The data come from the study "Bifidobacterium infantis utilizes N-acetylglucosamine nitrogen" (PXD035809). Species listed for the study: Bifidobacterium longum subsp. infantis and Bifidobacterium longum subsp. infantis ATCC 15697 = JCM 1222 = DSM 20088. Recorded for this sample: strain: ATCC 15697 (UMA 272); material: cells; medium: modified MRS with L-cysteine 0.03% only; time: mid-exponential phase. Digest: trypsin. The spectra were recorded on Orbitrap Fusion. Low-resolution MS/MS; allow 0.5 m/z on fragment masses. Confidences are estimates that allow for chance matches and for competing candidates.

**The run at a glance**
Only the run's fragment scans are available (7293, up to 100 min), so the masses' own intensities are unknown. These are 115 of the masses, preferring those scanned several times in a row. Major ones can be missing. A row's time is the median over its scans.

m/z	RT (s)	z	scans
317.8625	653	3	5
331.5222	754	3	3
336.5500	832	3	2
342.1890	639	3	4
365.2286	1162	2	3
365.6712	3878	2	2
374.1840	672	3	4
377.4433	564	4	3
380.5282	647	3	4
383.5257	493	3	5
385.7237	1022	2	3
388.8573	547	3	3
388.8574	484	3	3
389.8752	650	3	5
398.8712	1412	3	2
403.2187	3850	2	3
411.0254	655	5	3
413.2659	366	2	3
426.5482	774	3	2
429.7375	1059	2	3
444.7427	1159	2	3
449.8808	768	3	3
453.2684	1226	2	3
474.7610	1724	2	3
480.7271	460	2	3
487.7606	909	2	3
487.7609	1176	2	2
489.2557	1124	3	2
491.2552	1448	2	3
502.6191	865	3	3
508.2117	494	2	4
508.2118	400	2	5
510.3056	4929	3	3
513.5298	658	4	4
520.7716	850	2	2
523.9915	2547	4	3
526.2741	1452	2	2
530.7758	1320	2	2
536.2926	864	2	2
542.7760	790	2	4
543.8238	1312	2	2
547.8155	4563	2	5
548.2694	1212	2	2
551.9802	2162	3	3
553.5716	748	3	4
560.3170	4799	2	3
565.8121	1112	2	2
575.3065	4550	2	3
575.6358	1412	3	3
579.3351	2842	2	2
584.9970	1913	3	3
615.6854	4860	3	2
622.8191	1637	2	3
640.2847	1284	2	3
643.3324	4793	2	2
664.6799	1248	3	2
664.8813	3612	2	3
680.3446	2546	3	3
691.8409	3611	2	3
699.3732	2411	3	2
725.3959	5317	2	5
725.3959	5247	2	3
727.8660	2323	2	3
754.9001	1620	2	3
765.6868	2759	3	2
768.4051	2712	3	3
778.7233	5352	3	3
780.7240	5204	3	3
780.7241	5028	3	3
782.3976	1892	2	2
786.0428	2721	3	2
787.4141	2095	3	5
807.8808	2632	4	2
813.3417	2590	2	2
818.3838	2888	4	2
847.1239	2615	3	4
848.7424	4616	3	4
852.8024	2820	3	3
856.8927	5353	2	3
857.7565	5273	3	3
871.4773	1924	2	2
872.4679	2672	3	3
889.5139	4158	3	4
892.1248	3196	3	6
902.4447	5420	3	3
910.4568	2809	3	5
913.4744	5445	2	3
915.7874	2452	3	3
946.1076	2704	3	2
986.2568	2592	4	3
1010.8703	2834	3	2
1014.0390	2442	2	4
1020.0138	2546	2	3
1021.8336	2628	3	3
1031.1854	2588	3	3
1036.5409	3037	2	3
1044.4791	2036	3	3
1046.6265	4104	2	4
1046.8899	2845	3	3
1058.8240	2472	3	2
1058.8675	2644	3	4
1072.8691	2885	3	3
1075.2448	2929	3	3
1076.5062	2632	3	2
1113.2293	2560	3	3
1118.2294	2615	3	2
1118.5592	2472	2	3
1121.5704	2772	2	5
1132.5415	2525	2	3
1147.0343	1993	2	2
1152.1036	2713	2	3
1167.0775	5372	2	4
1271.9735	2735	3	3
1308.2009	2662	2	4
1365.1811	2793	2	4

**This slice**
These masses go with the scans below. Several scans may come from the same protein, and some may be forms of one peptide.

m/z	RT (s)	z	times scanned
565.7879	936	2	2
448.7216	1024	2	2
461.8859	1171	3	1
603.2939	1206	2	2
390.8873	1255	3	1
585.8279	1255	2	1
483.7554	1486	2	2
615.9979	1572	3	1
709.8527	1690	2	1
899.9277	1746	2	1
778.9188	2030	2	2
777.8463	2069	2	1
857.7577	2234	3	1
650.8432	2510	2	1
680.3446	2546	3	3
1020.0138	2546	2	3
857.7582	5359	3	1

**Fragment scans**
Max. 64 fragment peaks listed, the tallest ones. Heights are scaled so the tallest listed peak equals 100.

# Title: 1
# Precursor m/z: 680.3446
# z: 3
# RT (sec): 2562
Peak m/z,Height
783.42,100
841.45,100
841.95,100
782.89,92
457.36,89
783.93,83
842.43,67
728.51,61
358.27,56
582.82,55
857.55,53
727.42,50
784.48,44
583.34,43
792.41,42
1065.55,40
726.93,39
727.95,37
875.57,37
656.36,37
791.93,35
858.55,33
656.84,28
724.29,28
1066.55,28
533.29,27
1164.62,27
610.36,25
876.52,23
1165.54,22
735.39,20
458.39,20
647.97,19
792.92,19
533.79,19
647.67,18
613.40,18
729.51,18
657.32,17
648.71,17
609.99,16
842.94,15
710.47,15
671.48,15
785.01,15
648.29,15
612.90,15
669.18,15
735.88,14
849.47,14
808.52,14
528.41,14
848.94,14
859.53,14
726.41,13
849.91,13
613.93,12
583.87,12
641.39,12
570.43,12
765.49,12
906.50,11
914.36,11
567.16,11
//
Peaks accounted for:
358.27 y(3)
457.36 y(4)
570.43 y(5)
671.48 y(6)
728.51 y(7)
875.57 y(8)
808.52 b(6)
1065.55 b(8)
533.29 b(8)²⁺
1164.62 b(9)
582.82 b(9)²⁺
656.36 b(10)²⁺
735.39 b(12)²⁺
791.93 b(13)²⁺
841.45 b(14)²⁺
710.47 y(7)-H2O
726.41 b(12)-H2O²⁺
782.89 b(13)-H2O²⁺
458.39 y(4) M+1
729.51 y(7) M+1
876.52 y(8) M+1
1066.55 b(8) M+1
1165.54 b(9) M+1
Leading candidate: TPYYPWQEVFGTLVNPK, very strong
From: Extracellular solute-binding protein, family 5 (Blon_2419, B7GP78)

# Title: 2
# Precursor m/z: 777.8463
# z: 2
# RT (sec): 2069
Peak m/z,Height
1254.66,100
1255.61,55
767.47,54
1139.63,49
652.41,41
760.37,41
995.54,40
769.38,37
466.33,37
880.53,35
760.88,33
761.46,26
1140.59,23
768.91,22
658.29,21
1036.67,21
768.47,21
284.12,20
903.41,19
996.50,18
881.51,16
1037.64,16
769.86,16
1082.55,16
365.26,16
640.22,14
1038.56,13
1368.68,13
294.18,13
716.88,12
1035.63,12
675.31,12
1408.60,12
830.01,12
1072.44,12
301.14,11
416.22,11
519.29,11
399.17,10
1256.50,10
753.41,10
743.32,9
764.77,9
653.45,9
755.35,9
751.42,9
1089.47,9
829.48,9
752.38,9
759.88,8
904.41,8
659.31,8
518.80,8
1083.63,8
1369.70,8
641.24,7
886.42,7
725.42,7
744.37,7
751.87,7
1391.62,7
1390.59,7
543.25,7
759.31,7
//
Peaks accounted for:
294.18 y(2)
365.26 y(3)
466.33 y(4)
652.41 y(5)
767.47 y(6)
880.53 y(7)
995.54 y(8)
1082.55 y(9)
1139.63 y(10)
1254.66 y(11)
1368.68 y(12)
301.14 b(2)
416.22 b(3)
675.31 b(6)
903.41 b(8)
1089.47 b(9)
1408.60 b(12)
284.12 b(2)-NH3
399.17 b(3)-NH3
543.25 b(5)-NH3
658.29 b(6)-NH3
886.42 b(8)-NH3
1072.44 b(9)-NH3
1390.59 b(12)-H2O
1391.62 b(12)-NH3
768.91 precursor-H2O²⁺
653.45 y(5) M+1
659.31 b(6)-NH3 M+1
768.47 y(6) M+1
881.51 y(7) M+1
904.41 b(8) M+1
996.50 y(8) M+1
1083.63 y(9) M+1
1140.59 y(10) M+1
1255.61 y(11) M+1
1369.70 y(12) M+1
Leading candidate: WNDGSDIDWTAFK, very strong
From: Extracellular solute-binding protein, family 5 (Blon_2419, B7GP78)

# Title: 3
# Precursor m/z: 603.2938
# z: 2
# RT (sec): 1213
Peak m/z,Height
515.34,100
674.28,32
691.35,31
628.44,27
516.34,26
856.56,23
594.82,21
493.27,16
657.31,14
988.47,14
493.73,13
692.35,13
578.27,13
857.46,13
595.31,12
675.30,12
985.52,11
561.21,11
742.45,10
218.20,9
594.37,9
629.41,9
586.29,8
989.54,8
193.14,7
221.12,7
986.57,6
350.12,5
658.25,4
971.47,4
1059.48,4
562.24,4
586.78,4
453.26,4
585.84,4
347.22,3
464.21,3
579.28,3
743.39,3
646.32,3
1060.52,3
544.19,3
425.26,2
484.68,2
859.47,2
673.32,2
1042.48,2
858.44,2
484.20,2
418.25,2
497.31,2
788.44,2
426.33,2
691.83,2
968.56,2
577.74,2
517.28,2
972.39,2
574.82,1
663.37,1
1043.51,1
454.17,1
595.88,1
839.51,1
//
Peaks accounted for:
218.20 y(2)
347.22 y(3)
418.25 y(4)
515.34 y(5)
628.44 y(6)
742.45 y(7)
856.56 y(8)
985.52 y(9)
493.27 y(9)²⁺
221.12 b(2)
350.12 b(3)
464.21 b(4)
578.27 b(5)
691.35 b(6)
788.44 b(7)
859.47 b(8)
988.47 b(9)
1059.48 b(10)
561.21 b(5)-NH3
673.32 b(6)-H2O
674.28 b(6)-NH3
971.47 b(9)-NH3
1042.48 b(10)-NH3
193.14 a(2)
594.37 precursor-H2O²⁺
516.34 y(5) M+1
562.24 b(5)-NH3 M+1
579.28 b(5) M+1
629.41 y(6) M+1
675.30 b(6)-NH3 M+1
743.39 y(7) M+1
857.46 y(8) M+1
972.39 b(9)-NH3 M+1
986.57 y(9) M+1
989.54 b(9) M+1
1043.51 b(10)-NH3 M+1
1060.52 b(10) M+1
Leading candidate: GYENNLPAEAK, very strong
From: Extracellular solute-binding protein, family 5 (Blon_2419, B7GP78)

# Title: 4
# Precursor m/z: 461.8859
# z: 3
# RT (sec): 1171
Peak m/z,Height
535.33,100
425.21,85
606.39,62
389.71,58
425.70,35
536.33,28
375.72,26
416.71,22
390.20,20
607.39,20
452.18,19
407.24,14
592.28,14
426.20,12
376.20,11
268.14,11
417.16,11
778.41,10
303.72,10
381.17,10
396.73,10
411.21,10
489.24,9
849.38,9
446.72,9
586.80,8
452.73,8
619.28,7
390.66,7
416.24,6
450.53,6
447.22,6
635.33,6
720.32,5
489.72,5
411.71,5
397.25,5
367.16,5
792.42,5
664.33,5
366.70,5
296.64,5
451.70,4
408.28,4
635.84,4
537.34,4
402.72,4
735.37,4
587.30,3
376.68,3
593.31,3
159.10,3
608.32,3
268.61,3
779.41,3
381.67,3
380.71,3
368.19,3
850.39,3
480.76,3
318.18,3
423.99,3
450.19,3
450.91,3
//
Peaks accounted for:
407.24 y(3)
535.33 y(5)
268.14 y(5)²⁺
606.39 y(6)
303.72 y(6)²⁺
792.42 y(7)
396.73 y(7)²⁺
586.80 y(10)²⁺
635.33 y(11)²⁺
592.28 b(5)
778.41 b(6)
389.71 b(6)²⁺
849.38 b(7)
425.21 b(7)²⁺
489.24 b(9)²⁺
619.28 b(11)²⁺
447.22 y(4)-NH3
159.10 immonium W
408.28 y(3) M+1
536.33 y(5) M+1
593.31 b(5) M+1
607.39 y(6) M+1
779.41 b(6) M+1
850.39 b(7) M+1
Leading candidate: NPHNEWAAGPYK, very strong
From: Extracellular solute-binding protein, family 5 (Blon_2419, B7GP78)

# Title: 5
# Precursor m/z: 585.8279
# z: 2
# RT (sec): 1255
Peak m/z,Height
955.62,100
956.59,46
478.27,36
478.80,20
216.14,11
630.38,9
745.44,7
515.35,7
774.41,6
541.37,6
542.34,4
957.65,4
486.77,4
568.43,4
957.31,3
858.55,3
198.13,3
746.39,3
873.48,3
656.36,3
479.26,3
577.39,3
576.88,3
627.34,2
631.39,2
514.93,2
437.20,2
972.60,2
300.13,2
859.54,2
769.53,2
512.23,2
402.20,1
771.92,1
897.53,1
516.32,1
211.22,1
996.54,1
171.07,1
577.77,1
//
Peaks accounted for:
515.35 y(4)
630.38 y(5)
745.44 y(6)
858.55 y(7)
955.62 y(8)
478.27 y(8)²⁺
216.14 b(2)
541.37 b(5)
656.36 b(6)
897.53 b(8)
996.54 b(9)
198.13 b(2)-H2O
576.88 precursor-H2O²⁺
516.32 y(4) M+1
631.39 y(5) M+1
746.39 y(6) M+1
859.54 y(7) M+1
956.59 y(8) M+1
Leading candidate: SKPLDDLQVR, very strong
From: Extracellular solute-binding protein, family 5 (Blon_2419, B7GP78)

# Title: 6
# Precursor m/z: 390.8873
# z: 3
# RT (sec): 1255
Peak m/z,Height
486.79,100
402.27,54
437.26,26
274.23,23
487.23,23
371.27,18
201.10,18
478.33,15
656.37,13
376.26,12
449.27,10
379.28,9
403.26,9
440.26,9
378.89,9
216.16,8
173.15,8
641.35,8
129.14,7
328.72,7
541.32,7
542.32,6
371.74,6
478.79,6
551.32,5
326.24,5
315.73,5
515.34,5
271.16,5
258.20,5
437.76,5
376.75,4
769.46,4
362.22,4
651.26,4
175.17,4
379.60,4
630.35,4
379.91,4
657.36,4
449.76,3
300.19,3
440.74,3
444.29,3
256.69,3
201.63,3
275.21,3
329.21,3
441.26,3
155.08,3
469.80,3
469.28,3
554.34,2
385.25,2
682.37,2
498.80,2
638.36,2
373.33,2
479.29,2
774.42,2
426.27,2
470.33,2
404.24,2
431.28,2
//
The same neutral mass as scan 5, in a different charge state and at about the same time. The peaks in common include that scan's b(2), b(5), b(6), y(4), y(5) and y(8)²⁺.
Peaks accounted for:
175.17 y(1)
274.23 y(2)
402.27 y(3)
515.34 y(4)
630.35 y(5)
315.73 y(5)²⁺
373.33 y(6)²⁺
478.33 y(8)²⁺
216.16 b(2)
426.27 b(4)
541.32 b(5)
271.16 b(5)²⁺
656.37 b(6)
328.72 b(6)²⁺
769.46 b(7)
449.27 b(8)²⁺
498.80 b(9)²⁺
638.36 b(6)-H2O
376.26 b(7)-H2O²⁺
440.26 b(8)-H2O²⁺
403.26 y(3) M+1
657.36 b(6) M+1
Leading candidate: SKPLDDLQVR, very strong
From: Extracellular solute-binding protein, family 5 (Blon_2419, B7GP78)

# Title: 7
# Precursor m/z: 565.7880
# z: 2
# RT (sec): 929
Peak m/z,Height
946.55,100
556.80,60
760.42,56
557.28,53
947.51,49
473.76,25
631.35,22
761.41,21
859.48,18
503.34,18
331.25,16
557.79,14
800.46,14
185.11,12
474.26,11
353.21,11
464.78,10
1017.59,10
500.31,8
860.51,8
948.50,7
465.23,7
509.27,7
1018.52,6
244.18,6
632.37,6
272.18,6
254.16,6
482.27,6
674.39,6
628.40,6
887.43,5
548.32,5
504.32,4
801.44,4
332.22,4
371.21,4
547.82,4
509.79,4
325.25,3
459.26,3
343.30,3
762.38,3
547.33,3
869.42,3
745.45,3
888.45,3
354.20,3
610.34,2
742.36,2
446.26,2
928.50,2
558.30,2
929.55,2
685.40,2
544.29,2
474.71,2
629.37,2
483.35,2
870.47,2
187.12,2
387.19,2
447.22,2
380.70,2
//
Peaks accounted for:
331.25 y(3)
446.26 y(4)
503.34 y(5)
631.35 y(6)
760.42 y(7)
859.48 y(8)
946.55 y(9)
473.76 y(9)²⁺
1017.59 y(10)
509.27 y(10)²⁺
185.11 b(2)
272.18 b(3)
371.21 b(4)
500.31 b(5)
628.40 b(6)
685.40 b(7)
800.46 b(8)
887.43 b(9)
742.36 y(7)-H2O
928.50 y(9)-H2O
464.78 y(9)-H2O²⁺
254.16 b(3)-H2O
353.21 b(4)-H2O
482.27 b(5)-H2O
610.34 b(6)-H2O
869.42 b(9)-H2O
343.30 a(4)
556.80 precursor-H2O²⁺
354.20 b(4)-H2O M+1
483.35 b(5)-H2O M+1
504.32 y(5) M+1
629.37 b(6) M+1
632.37 y(6) M+1
761.41 y(7) M+1
801.44 b(8) M+1
860.51 y(8) M+1
888.45 b(9) M+1
947.51 y(9) M+1
1018.52 y(10) M+1
Leading candidate: IASVEQGDSPK, very strong
From: Extracellular solute-binding protein, family 5 (Blon_2419, B7GP78)

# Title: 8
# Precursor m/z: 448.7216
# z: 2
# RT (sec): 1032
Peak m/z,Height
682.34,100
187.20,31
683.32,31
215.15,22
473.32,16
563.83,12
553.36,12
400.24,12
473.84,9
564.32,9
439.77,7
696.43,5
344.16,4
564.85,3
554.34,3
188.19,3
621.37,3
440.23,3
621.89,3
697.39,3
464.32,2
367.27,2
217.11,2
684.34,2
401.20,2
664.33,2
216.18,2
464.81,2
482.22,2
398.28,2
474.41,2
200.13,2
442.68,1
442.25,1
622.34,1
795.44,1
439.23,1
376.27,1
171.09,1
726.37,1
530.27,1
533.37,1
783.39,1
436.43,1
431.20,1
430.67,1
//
Peaks accounted for:
367.27 y(3)
553.36 y(5)
682.34 y(6)
215.15 b(2)
344.16 b(3)
530.27 b(5)
464.32 y(4)-H2O
664.33 y(6)-H2O
187.20 a(2)
439.77 precursor-H2O²⁺
554.34 y(5) M+1
683.32 y(6) M+1
Leading candidate: TLEADGYK, very strong
From: Extracellular solute-binding protein, family 5 (Blon_2419, B7GP78)

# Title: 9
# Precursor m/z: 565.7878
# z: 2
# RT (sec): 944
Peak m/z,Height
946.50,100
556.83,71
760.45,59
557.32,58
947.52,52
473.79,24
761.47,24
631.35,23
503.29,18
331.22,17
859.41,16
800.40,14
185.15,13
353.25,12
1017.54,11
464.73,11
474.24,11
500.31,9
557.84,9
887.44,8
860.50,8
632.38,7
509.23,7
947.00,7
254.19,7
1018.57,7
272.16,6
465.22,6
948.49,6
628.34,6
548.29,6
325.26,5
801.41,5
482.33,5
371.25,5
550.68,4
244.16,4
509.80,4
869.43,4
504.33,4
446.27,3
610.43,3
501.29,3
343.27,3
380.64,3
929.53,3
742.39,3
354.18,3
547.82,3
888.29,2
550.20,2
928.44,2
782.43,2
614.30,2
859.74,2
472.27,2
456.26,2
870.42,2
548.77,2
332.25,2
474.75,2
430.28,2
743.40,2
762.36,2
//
Same precursor as scan 7 and at about the same time. Shared peaks include scan 7's y(4), y(5), y(6), y(7), y(8), y(9), y(9)²⁺ and y(10).
Peaks accounted for:
331.22 y(3)
446.27 y(4)
503.29 y(5)
631.35 y(6)
760.45 y(7)
859.41 y(8)
946.50 y(9)
473.79 y(9)²⁺
1017.54 y(10)
185.15 b(2)
272.16 b(3)
371.25 b(4)
500.31 b(5)
628.34 b(6)
800.40 b(8)
887.44 b(9)
614.30 y(6)-NH3
742.39 y(7)-H2O
928.44 y(9)-H2O
929.53 y(9)-NH3
464.73 y(9)-H2O²⁺
254.19 b(3)-H2O
353.25 b(4)-H2O
482.33 b(5)-H2O
610.43 b(6)-H2O
782.43 b(8)-H2O
869.43 b(9)-H2O
343.27 a(4)
472.27 a(5)
556.83 precursor-H2O²⁺
354.18 b(4)-H2O M+1
501.29 b(5) M+1
504.33 y(5) M+1
632.38 y(6) M+1
761.47 y(7) M+1
801.41 b(8) M+1
888.29 b(9) M+1
1018.57 y(10) M+1
Leading candidate: IASVEQGDSPK, very strong
From: Extracellular solute-binding protein, family 5 (Blon_2419, B7GP78)

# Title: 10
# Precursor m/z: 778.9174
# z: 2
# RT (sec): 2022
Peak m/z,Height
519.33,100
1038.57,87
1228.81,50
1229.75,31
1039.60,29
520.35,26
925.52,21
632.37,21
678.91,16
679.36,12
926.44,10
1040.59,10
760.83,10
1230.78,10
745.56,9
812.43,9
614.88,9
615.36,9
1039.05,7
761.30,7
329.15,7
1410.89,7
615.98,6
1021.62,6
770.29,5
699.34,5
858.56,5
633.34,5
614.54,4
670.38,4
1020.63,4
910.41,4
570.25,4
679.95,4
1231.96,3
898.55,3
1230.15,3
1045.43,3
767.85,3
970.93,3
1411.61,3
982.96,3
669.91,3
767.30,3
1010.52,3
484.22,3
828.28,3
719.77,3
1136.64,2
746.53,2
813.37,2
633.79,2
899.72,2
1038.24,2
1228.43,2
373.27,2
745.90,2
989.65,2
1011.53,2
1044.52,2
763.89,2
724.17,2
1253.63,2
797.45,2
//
Peaks accounted for:
519.33 y(4)
632.37 y(5)
745.56 y(6)
858.56 y(7)
1228.81 y(11)
614.88 y(11)²⁺
678.91 y(12)²⁺
329.15 b(3)
570.25 b(6)
699.34 b(7)
812.43 b(8)
925.52 b(9)
1038.57 b(10)
1410.89 b(13)
1020.63 b(10)-H2O
1021.62 b(10)-NH3
520.35 y(4) M+1
633.34 y(5) M+1
813.37 b(8) M+1
926.44 b(9) M+1
1229.75 y(11) M+1
Leading candidate: AEQPGSELLLPFQK, very strong
From: Extracellular solute-binding protein, family 5 (Blon_2419, B7GP78)

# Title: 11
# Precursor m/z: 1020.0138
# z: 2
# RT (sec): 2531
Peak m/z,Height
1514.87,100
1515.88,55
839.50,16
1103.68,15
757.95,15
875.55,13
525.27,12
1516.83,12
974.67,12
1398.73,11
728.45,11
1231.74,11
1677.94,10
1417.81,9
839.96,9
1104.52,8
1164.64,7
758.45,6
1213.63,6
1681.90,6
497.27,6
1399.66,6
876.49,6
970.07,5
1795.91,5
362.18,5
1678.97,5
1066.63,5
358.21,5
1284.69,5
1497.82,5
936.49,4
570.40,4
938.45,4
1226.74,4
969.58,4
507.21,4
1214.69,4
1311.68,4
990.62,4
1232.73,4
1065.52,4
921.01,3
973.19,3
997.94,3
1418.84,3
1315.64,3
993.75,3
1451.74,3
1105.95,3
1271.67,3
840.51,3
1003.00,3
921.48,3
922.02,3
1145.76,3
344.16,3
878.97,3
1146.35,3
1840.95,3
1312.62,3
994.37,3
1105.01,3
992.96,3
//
The same neutral mass as scan 1, at another charge. Recurring here: scan 1's b(8), b(9), y(3), y(5), y(7) and y(8).
Peaks accounted for:
358.21 y(3)
570.40 y(5)
728.45 y(7)
875.55 y(8)
974.67 y(9)
1103.68 y(10)
1231.74 y(11)
1417.81 y(12)
1514.87 y(13)
757.95 y(13)²⁺
1677.94 y(14)
839.50 y(14)²⁺
1840.95 y(15)
921.01 y(15)²⁺
969.58 y(16)²⁺
362.18 b(3)
525.27 b(4)
936.49 b(7)
1065.52 b(8)
1164.64 b(9)
1311.68 b(10)
1681.90 b(14)
1795.91 b(15)
1213.63 y(11)-H2O
1497.82 y(13)-NH3
344.16 b(3)-H2O
507.21 b(4)-H2O
1451.74 b(12)-H2O
497.27 a(4)
876.49 y(8) M+1
1104.52 y(10) M+1
1232.73 y(11) M+1
1312.62 b(10) M+1
1418.84 y(12) M+1
1515.88 y(13) M+1
1678.97 y(14) M+1
Leading candidate: TPYYPWQEVFGTLVNPK, very strong
From: Extracellular solute-binding protein, family 5 (Blon_2419, B7GP78)

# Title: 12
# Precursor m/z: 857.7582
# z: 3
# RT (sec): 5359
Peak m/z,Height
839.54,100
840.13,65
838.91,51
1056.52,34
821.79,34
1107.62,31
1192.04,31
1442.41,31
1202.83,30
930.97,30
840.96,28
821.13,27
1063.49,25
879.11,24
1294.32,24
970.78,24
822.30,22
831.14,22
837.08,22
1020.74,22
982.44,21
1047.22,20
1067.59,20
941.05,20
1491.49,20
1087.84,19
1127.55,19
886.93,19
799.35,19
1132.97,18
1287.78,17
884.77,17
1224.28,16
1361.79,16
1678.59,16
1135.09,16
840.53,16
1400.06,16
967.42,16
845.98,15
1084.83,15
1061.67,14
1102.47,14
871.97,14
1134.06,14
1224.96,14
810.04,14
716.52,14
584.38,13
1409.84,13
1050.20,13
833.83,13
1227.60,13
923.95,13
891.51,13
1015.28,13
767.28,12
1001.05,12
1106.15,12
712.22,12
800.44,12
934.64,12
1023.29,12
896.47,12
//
Peaks accounted for:
1020.74 y(8)
970.78 y(16)²⁺
1061.67 b(10)
840.13 b(15)²⁺
1063.49 b(19)²⁺
1102.47 y(9)-NH3
Leading candidate: AITQAFDVNTYNNVQFQGLNWK, weak
From: Extracellular solute-binding protein, family 5 (Blon_2419, B7GP78), if the peptide is right

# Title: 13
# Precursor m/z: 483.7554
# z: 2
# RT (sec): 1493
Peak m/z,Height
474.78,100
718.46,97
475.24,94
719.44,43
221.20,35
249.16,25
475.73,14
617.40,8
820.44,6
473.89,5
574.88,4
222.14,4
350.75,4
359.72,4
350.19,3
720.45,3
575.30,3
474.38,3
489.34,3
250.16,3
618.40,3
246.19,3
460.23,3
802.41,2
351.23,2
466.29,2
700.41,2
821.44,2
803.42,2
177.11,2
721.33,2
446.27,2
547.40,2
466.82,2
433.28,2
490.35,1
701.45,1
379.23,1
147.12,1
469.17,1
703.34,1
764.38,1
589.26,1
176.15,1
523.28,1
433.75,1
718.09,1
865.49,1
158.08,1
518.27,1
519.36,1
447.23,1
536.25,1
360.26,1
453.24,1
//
Peaks accounted for:
246.19 y(2)
489.34 y(4)
617.40 y(5)
718.46 y(6)
359.72 y(6)²⁺
249.16 b(2)
350.19 b(3)
820.44 b(7)
700.41 y(6)-H2O
350.75 y(6)-H2O²⁺
460.23 b(4)-H2O
802.41 b(7)-H2O
221.20 a(2)
474.78 precursor-H2O²⁺
618.40 y(5) M+1
719.44 y(6) M+1
821.44 b(7) M+1
Leading candidate: TFTQGWVK, very strong
From: Extracellular solute-binding protein, family 5 (Blon_2419, B7GP78)

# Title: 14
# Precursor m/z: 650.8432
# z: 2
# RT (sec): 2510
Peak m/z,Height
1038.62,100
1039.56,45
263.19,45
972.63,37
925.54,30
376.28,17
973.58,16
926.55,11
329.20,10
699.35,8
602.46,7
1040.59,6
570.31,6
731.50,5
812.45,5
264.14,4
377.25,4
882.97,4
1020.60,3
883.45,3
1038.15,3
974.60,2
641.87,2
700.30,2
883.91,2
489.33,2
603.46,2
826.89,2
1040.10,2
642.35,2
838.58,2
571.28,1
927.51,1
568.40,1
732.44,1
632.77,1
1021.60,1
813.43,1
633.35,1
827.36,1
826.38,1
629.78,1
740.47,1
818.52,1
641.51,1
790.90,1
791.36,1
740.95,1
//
Against scan 10, the neutral mass is about 256.15 Da lighter. Recurring here: that scan's b(3), b(6), b(7), b(8), b(9) and b(10). Shifted by that mass: that scan's y(4) to 263.19 (y(2) here), y(5) to 376.28 (y(3) here), y(7) to 602.46 (y(5) here), y(11) to 972.63 (y(9) here).
Peaks accounted for:
263.19 y(2)
376.28 y(3)
602.46 y(5)
731.50 y(6)
972.63 y(9)
329.20 b(3)
570.31 b(6)
699.35 b(7)
812.45 b(8)
925.54 b(9)
1038.62 b(10)
1020.60 b(10)-H2O
641.87 precursor-H2O²⁺
377.25 y(3) M+1
571.28 b(6) M+1
603.46 y(5) M+1
700.30 b(7) M+1
732.44 y(6) M+1
813.43 b(8) M+1
926.55 b(9) M+1
973.58 y(9) M+1
1039.56 b(10) M+1
Leading candidate: AEQPGSELLLPF, very strong
From: Extracellular solute-binding protein, family 5 (Blon_2419, B7GP78)

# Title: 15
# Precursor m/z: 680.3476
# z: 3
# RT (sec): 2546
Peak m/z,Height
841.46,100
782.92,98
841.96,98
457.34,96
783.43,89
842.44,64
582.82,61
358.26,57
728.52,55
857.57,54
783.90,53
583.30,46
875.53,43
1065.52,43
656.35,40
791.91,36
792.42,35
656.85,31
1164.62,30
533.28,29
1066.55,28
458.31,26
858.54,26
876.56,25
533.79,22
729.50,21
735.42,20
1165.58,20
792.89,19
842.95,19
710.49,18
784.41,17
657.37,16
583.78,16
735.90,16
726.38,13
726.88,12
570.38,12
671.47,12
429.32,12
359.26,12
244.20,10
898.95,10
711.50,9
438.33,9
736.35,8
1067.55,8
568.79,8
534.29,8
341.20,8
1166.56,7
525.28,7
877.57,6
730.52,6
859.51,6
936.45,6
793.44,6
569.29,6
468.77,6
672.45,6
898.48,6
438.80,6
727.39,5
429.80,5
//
The same neutral mass as scan 11, at another charge and at about the same time. Shared peaks include scan 11's b(4), b(7), b(8), b(9), y(3), y(5), y(7) and y(8).
Peaks accounted for:
244.20 y(2)
358.26 y(3)
457.34 y(4)
570.38 y(5)
671.47 y(6)
728.52 y(7)
875.53 y(8)
438.33 y(8)²⁺
525.28 b(4)
936.45 b(7)
468.77 b(7)²⁺
1065.52 b(8)
533.28 b(8)²⁺
1164.62 b(9)
582.82 b(9)²⁺
656.35 b(10)²⁺
735.42 b(12)²⁺
791.91 b(13)²⁺
841.46 b(14)²⁺
898.48 b(15)²⁺
341.20 y(3)-NH3
710.49 y(7)-H2O
429.32 y(8)-H2O²⁺
726.38 b(12)-H2O²⁺
782.92 b(13)-H2O²⁺
359.26 y(3) M+1
458.31 y(4) M+1
672.45 y(6) M+1
729.50 y(7) M+1
876.56 y(8) M+1
1066.55 b(8) M+1
1165.58 b(9) M+1
Leading candidate: TPYYPWQEVFGTLVNPK, very strong
From: Extracellular solute-binding protein, family 5 (Blon_2419, B7GP78)

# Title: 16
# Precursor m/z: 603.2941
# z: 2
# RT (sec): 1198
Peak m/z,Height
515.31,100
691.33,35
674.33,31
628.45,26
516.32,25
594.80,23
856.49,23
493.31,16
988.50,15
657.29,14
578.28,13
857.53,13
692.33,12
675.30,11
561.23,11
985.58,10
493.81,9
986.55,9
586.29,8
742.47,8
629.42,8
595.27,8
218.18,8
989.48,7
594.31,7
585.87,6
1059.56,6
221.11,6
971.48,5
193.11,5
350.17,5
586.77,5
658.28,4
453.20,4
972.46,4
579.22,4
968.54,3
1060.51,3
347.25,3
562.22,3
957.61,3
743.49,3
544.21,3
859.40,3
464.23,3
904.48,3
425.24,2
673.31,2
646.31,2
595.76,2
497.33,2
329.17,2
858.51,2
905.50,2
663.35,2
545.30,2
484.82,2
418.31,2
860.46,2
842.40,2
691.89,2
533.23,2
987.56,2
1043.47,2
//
The same precursor as scan 3 and at about the same time. Recurring here: that scan's y(3), y(4), y(5), y(6), y(7), y(8), y(9) and y(9)²⁺.
Peaks accounted for:
218.18 y(2)
347.25 y(3)
418.31 y(4)
515.31 y(5)
628.45 y(6)
742.47 y(7)
856.49 y(8)
985.58 y(9)
493.31 y(9)²⁺
221.11 b(2)
350.17 b(3)
464.23 b(4)
578.28 b(5)
691.33 b(6)
859.40 b(8)
988.50 b(9)
1059.56 b(10)
497.33 y(5)-H2O
968.54 y(9)-NH3
561.23 b(5)-NH3
673.31 b(6)-H2O
674.33 b(6)-NH3
842.40 b(8)-NH3
971.48 b(9)-NH3
193.11 a(2)
594.31 precursor-H2O²⁺
516.32 y(5) M+1
562.22 b(5)-NH3 M+1
579.22 b(5) M+1
629.42 y(6) M+1
675.30 b(6)-NH3 M+1
743.49 y(7) M+1
857.53 y(8) M+1
860.46 b(8) M+1
972.46 b(9)-NH3 M+1
989.48 b(9) M+1
1060.51 b(10) M+1
Leading candidate: GYENNLPAEAK, very strong
From: Extracellular solute-binding protein, family 5 (Blon_2419, B7GP78)

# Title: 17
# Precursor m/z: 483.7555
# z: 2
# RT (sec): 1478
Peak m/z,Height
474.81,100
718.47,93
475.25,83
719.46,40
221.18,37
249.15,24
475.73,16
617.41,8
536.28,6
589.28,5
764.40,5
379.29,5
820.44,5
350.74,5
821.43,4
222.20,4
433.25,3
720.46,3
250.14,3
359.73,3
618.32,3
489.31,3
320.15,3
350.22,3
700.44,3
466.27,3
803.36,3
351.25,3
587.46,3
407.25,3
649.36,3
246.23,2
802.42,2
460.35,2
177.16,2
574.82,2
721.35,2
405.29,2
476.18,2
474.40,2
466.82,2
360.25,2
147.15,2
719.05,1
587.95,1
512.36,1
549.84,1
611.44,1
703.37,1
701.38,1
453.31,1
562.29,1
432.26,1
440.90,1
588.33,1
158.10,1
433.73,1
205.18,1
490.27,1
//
Same precursor as scan 13 and at about the same time. Shared peaks include that scan's b(2), b(3), b(7), y(2), y(4), y(5), y(6) and y(6)²⁺.
Peaks accounted for:
246.23 y(2)
489.31 y(4)
617.41 y(5)
718.47 y(6)
359.73 y(6)²⁺
433.25 y(7)²⁺
249.15 b(2)
350.22 b(3)
820.44 b(7)
700.44 y(6)-H2O
460.35 b(4)-H2O
802.42 b(7)-H2O
803.36 b(7)-NH3
221.18 a(2)
474.81 precursor-H2O²⁺
490.27 y(4) M+1
618.32 y(5) M+1
Leading candidate: TFTQGWVK, very strong
From: Extracellular solute-binding protein, family 5 (Blon_2419, B7GP78)

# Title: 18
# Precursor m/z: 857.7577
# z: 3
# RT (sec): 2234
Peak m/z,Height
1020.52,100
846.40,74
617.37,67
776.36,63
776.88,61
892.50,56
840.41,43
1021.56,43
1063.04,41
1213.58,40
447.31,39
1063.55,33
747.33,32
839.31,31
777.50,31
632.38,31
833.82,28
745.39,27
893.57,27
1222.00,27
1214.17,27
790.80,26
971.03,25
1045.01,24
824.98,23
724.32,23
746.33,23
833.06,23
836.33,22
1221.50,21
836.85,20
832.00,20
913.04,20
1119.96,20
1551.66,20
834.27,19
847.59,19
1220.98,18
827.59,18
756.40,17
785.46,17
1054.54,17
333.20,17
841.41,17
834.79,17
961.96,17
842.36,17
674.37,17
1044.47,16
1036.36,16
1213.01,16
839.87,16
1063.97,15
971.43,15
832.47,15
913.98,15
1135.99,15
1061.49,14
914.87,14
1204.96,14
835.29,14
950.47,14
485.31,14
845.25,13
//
Peaks accounted for:
333.20 y(2)
447.31 y(3)
617.37 y(5)
745.39 y(6)
892.50 y(7)
1020.52 y(8)
674.37 y(11)²⁺
913.04 y(15)²⁺
485.31 b(5)
632.38 b(6)
747.33 b(7)
846.40 b(8)
1061.49 b(10)
1551.66 b(14)
776.36 b(14)²⁺
840.41 b(15)²⁺
1063.04 b(19)²⁺
1119.96 b(20)²⁺
1213.58 b(21)²⁺
1044.47 b(10)-NH3 or y(17)²⁺
847.59 b(8) M+1
893.57 y(7) M+1
1021.56 y(8) M+1
Leading candidate: AITQAFDVNTYNNVQFQGLNWK, very strong
From: Extracellular solute-binding protein, family 5 (Blon_2419, B7GP78)

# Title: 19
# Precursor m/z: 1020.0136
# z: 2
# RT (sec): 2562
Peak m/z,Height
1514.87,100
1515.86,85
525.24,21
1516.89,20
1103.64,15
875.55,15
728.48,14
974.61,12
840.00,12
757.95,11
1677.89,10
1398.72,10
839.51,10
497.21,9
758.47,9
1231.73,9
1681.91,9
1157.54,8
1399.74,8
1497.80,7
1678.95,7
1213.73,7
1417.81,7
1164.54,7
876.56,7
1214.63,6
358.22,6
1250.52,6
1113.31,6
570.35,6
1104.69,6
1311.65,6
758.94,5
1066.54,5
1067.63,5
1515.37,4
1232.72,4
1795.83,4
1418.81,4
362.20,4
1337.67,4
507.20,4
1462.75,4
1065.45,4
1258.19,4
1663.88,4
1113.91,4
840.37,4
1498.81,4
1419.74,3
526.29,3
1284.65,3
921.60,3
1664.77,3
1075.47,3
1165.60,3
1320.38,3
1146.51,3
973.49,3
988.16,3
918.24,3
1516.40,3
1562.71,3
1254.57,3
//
Same precursor as scan 11. The peaks in common include that scan's y(9), y(10), y(11), y(12), y(13), y(13)²⁺, y(14) and y(14)²⁺.
Peaks accounted for:
358.22 y(3)
570.35 y(5)
728.48 y(7)
875.55 y(8)
974.61 y(9)
1103.64 y(10)
1231.73 y(11)
1417.81 y(12)
1514.87 y(13)
757.95 y(13)²⁺
1677.89 y(14)
839.51 y(14)²⁺
362.20 b(3)
525.24 b(4)
1065.45 b(8)
1164.54 b(9)
1311.65 b(10)
1681.91 b(14)
1795.83 b(15)
1213.73 y(11)-H2O
1497.80 y(13)-NH3
507.20 b(4)-H2O
1146.51 b(9)-H2O
1663.88 b(14)-H2O
497.21 a(4)
526.29 b(4) M+1
876.56 y(8) M+1
1104.69 y(10) M+1
1165.60 b(9) M+1
1232.72 y(11) M+1
1418.81 y(12) M+1
1498.81 y(13)-NH3 M+1
1678.95 y(14) M+1
Leading candidate: TPYYPWQEVFGTLVNPK, very strong
From: Extracellular solute-binding protein, family 5 (Blon_2419, B7GP78)

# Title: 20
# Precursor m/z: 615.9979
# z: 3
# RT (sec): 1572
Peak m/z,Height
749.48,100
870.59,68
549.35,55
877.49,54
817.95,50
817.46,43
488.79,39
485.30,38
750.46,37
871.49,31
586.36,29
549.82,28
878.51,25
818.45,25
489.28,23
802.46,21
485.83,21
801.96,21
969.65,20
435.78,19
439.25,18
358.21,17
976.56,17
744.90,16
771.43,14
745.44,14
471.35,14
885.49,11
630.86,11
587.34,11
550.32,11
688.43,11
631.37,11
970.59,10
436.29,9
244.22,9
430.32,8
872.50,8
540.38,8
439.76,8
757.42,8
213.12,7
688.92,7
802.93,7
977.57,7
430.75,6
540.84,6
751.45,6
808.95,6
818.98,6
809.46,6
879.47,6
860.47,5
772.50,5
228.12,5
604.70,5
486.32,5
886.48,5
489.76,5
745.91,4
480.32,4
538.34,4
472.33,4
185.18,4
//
Peaks accounted for:
244.22 y(2)
358.21 y(3)
471.35 y(4)
586.36 y(5)
749.48 y(6)
877.49 y(7)
439.25 y(7)²⁺
976.56 y(8)
488.79 y(8)²⁺
538.34 y(9)²⁺
817.46 y(14)²⁺
213.12 b(2)
771.43 b(7)
870.59 b(8)
435.78 b(8)²⁺
969.65 b(9)
485.30 b(9)²⁺
549.35 b(10)²⁺
630.86 b(11)²⁺
688.43 b(12)²⁺
744.90 b(13)²⁺
801.96 b(14)²⁺
860.47 y(7)-NH3
540.38 b(10)-H2O²⁺
185.18 a(2)
472.33 y(4) M+1
587.34 y(5) M+1
750.46 y(6) M+1
772.50 b(7) M+1
871.49 b(8) M+1
878.51 y(7) M+1
970.59 b(9) M+1
977.57 y(8) M+1
Leading candidate: LVSKDPMVVQYDINPK, very strong
From: Extracellular solute-binding protein, family 5 (Blon_2419, B7GP78)

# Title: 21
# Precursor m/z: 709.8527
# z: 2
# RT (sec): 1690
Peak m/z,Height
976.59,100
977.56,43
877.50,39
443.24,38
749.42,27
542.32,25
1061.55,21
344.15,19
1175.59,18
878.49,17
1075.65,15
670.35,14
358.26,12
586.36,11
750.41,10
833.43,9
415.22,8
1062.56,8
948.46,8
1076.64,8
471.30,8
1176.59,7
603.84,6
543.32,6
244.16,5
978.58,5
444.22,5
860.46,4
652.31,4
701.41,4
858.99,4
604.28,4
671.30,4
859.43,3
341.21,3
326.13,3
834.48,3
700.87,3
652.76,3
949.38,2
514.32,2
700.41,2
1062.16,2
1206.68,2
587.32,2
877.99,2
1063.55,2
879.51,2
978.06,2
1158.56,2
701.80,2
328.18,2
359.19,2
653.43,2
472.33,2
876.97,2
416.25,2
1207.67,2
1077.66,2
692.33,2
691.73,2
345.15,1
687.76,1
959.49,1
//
Against scan 20, this peptide measures about 427.28 Da lighter. Recurring here: scan 20's y(2), y(3), y(4), y(5), y(6), y(7) and y(8). Moved by the same mass, divided by the ion's charge: scan 20's b(7) to 344.15 (b(3) here), b(8) to 443.24 (b(4) here), b(9) to 542.32 (b(5) here), y(14)²⁺ to 603.84 (y(10)²⁺ here).
Peaks accounted for:
244.16 y(2)
358.26 y(3)
471.30 y(4)
586.36 y(5)
749.42 y(6)
877.50 y(7)
976.59 y(8)
1075.65 y(9)
1206.68 y(10)
603.84 y(10)²⁺
344.15 b(3)
443.24 b(4)
542.32 b(5)
670.35 b(6)
833.43 b(7)
948.46 b(8)
1061.55 b(9)
1175.59 b(10)
341.21 y(3)-NH3
859.43 y(7)-H2O
860.46 y(7)-NH3
326.13 b(3)-H2O
1158.56 b(10)-NH3
415.22 a(4)
514.32 a(5)
700.87 precursor-H2O²⁺
359.19 y(3) M+1
444.22 b(4) M+1
472.33 y(4) M+1
543.32 b(5) M+1
587.32 y(5) M+1
671.30 b(6) M+1
750.41 y(6) M+1
834.48 b(7) M+1
949.38 b(8) M+1
977.56 y(8) M+1
1076.64 y(9) M+1
1176.59 b(10) M+1
1207.67 y(10) M+1
Leading candidate: DPMVVQYDINPK, very strong
From: Extracellular solute-binding protein, family 5 (Blon_2419, B7GP78)

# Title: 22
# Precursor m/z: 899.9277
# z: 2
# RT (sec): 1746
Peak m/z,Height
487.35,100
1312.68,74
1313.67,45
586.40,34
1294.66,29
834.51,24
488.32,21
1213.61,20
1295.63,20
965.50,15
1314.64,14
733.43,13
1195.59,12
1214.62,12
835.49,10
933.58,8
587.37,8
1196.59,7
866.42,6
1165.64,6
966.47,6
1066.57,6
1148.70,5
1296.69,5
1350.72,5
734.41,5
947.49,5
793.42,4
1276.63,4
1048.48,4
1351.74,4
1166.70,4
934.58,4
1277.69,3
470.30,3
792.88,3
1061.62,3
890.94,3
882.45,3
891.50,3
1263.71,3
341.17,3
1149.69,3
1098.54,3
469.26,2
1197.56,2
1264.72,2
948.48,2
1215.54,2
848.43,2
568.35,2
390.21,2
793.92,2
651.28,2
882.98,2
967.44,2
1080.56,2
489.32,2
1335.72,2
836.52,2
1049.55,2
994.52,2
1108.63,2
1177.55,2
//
Peaks accounted for:
390.21 y(3)
487.35 y(4)
586.40 y(5)
733.43 y(6)
834.51 y(7)
933.58 y(8)
1061.62 y(9)
1148.70 y(10)
1263.71 y(11)
1350.72 y(12)
651.28 b(6)
866.42 b(8)
965.50 b(9)
1066.57 b(10)
1213.61 b(11)
1312.68 b(12)
469.26 y(4)-H2O
470.30 y(4)-NH3
568.35 y(5)-H2O
848.43 b(8)-H2O
947.49 b(9)-H2O
1048.48 b(10)-H2O
1195.59 b(11)-H2O
1294.66 b(12)-H2O
488.32 y(4) M+1
587.37 y(5) M+1
734.41 y(6) M+1
835.49 y(7) M+1
934.58 y(8) M+1
966.47 b(9) M+1
1149.69 y(10) M+1
1214.62 b(11) M+1
1264.72 y(11) M+1
1313.67 b(12) M+1
1351.74 y(12) M+1
Leading candidate: VDSFSDSQVTFVPNEK, very strong
From: Extracellular solute-binding protein, family 5 (Blon_2419, B7GP78)

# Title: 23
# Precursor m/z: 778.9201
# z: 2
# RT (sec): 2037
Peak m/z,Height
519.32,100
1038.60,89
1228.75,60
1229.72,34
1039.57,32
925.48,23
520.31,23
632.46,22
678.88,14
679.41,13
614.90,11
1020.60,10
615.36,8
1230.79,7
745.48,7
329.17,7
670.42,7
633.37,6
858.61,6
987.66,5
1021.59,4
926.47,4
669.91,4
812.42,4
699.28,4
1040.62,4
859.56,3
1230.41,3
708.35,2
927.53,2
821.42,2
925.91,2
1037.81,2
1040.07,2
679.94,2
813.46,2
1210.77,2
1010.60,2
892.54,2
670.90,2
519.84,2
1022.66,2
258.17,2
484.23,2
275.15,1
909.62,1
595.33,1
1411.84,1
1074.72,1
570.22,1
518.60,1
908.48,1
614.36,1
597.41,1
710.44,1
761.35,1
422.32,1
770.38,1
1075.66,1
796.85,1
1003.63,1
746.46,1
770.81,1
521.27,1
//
Same precursor as scan 10 and at about the same time. Shared peaks include scan 10's b(10), y(4), y(5), y(6), y(7), y(11), y(11)²⁺ and y(12)²⁺.
Peaks accounted for:
422.32 y(3)
519.32 y(4)
632.46 y(5)
745.48 y(6)
858.61 y(7)
987.66 y(8)
1228.75 y(11)
614.90 y(11)²⁺
678.88 y(12)²⁺
329.17 b(3)
699.28 b(7)
812.42 b(8)
925.48 b(9)
1038.60 b(10)
669.91 y(12)-H2O²⁺
1020.60 b(10)-H2O
633.37 y(5) M+1
746.46 y(6) M+1
813.46 b(8) M+1
859.56 y(7) M+1
1039.57 b(10) M+1
1229.72 y(11) M+1
Leading candidate: AEQPGSELLLPFQK, very strong
From: Extracellular solute-binding protein, family 5 (Blon_2419, B7GP78)

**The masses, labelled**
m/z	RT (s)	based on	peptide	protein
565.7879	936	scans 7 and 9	IASVEQGDSPK	Extracellular solute-binding protein, family 5 (B7GP78)
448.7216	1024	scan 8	TLEADGYK	Extracellular solute-binding protein, family 5 (B7GP78)
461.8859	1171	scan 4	NPHNEWAAGPYK	Extracellular solute-binding protein, family 5 (B7GP78)
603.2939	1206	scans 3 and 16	GYENNLPAEAK	Extracellular solute-binding protein, family 5 (B7GP78)
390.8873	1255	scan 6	SKPLDDLQVR	Extracellular solute-binding protein, family 5 (B7GP78)
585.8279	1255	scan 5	SKPLDDLQVR	Extracellular solute-binding protein, family 5 (B7GP78)
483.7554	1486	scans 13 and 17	TFTQGWVK	Extracellular solute-binding protein, family 5 (B7GP78)
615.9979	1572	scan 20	LVSKDPMVVQYDINPK	Extracellular solute-binding protein, family 5 (B7GP78)
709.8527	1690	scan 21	DPMVVQYDINPK	Extracellular solute-binding protein, family 5 (B7GP78)
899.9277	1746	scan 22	VDSFSDSQVTFVPNEK	Extracellular solute-binding protein, family 5 (B7GP78)
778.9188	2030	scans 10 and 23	AEQPGSELLLPFQK	Extracellular solute-binding protein, family 5 (B7GP78)
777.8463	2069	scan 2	WNDGSDIDWTAFK	Extracellular solute-binding protein, family 5 (B7GP78)
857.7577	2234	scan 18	AITQAFDVNTYNNVQFQGLNWK	Extracellular solute-binding protein, family 5 (B7GP78)
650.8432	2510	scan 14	AEQPGSELLLPF	Extracellular solute-binding protein, family 5 (B7GP78)
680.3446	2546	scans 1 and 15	TPYYPWQEVFGTLVNPK	Extracellular solute-binding protein, family 5 (B7GP78)
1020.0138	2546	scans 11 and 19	TPYYPWQEVFGTLVNPK	Extracellular solute-binding protein, family 5 (B7GP78)
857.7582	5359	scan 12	AITQAFDVNTYNNVQFQGLNWK (uncertain)	Extracellular solute-binding protein, family 5 (B7GP78), if the peptide is right

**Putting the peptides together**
- Scans 1, 2, 3, 4, 5, 6, 7, 8, 9, 10, 11, 13, 14, 15, 16, 17, 18, 19, 20, 21, 22 and 23: 14 peptides of Extracellular solute-binding protein, family 5 (Blon_2419, B7GP78). These scans cover residues 134-149, 152-164, 188-198, 206-222, 228-263, 332-341, 343-389 and 398-405 of its 577 residues. Scan 12 may belong here too.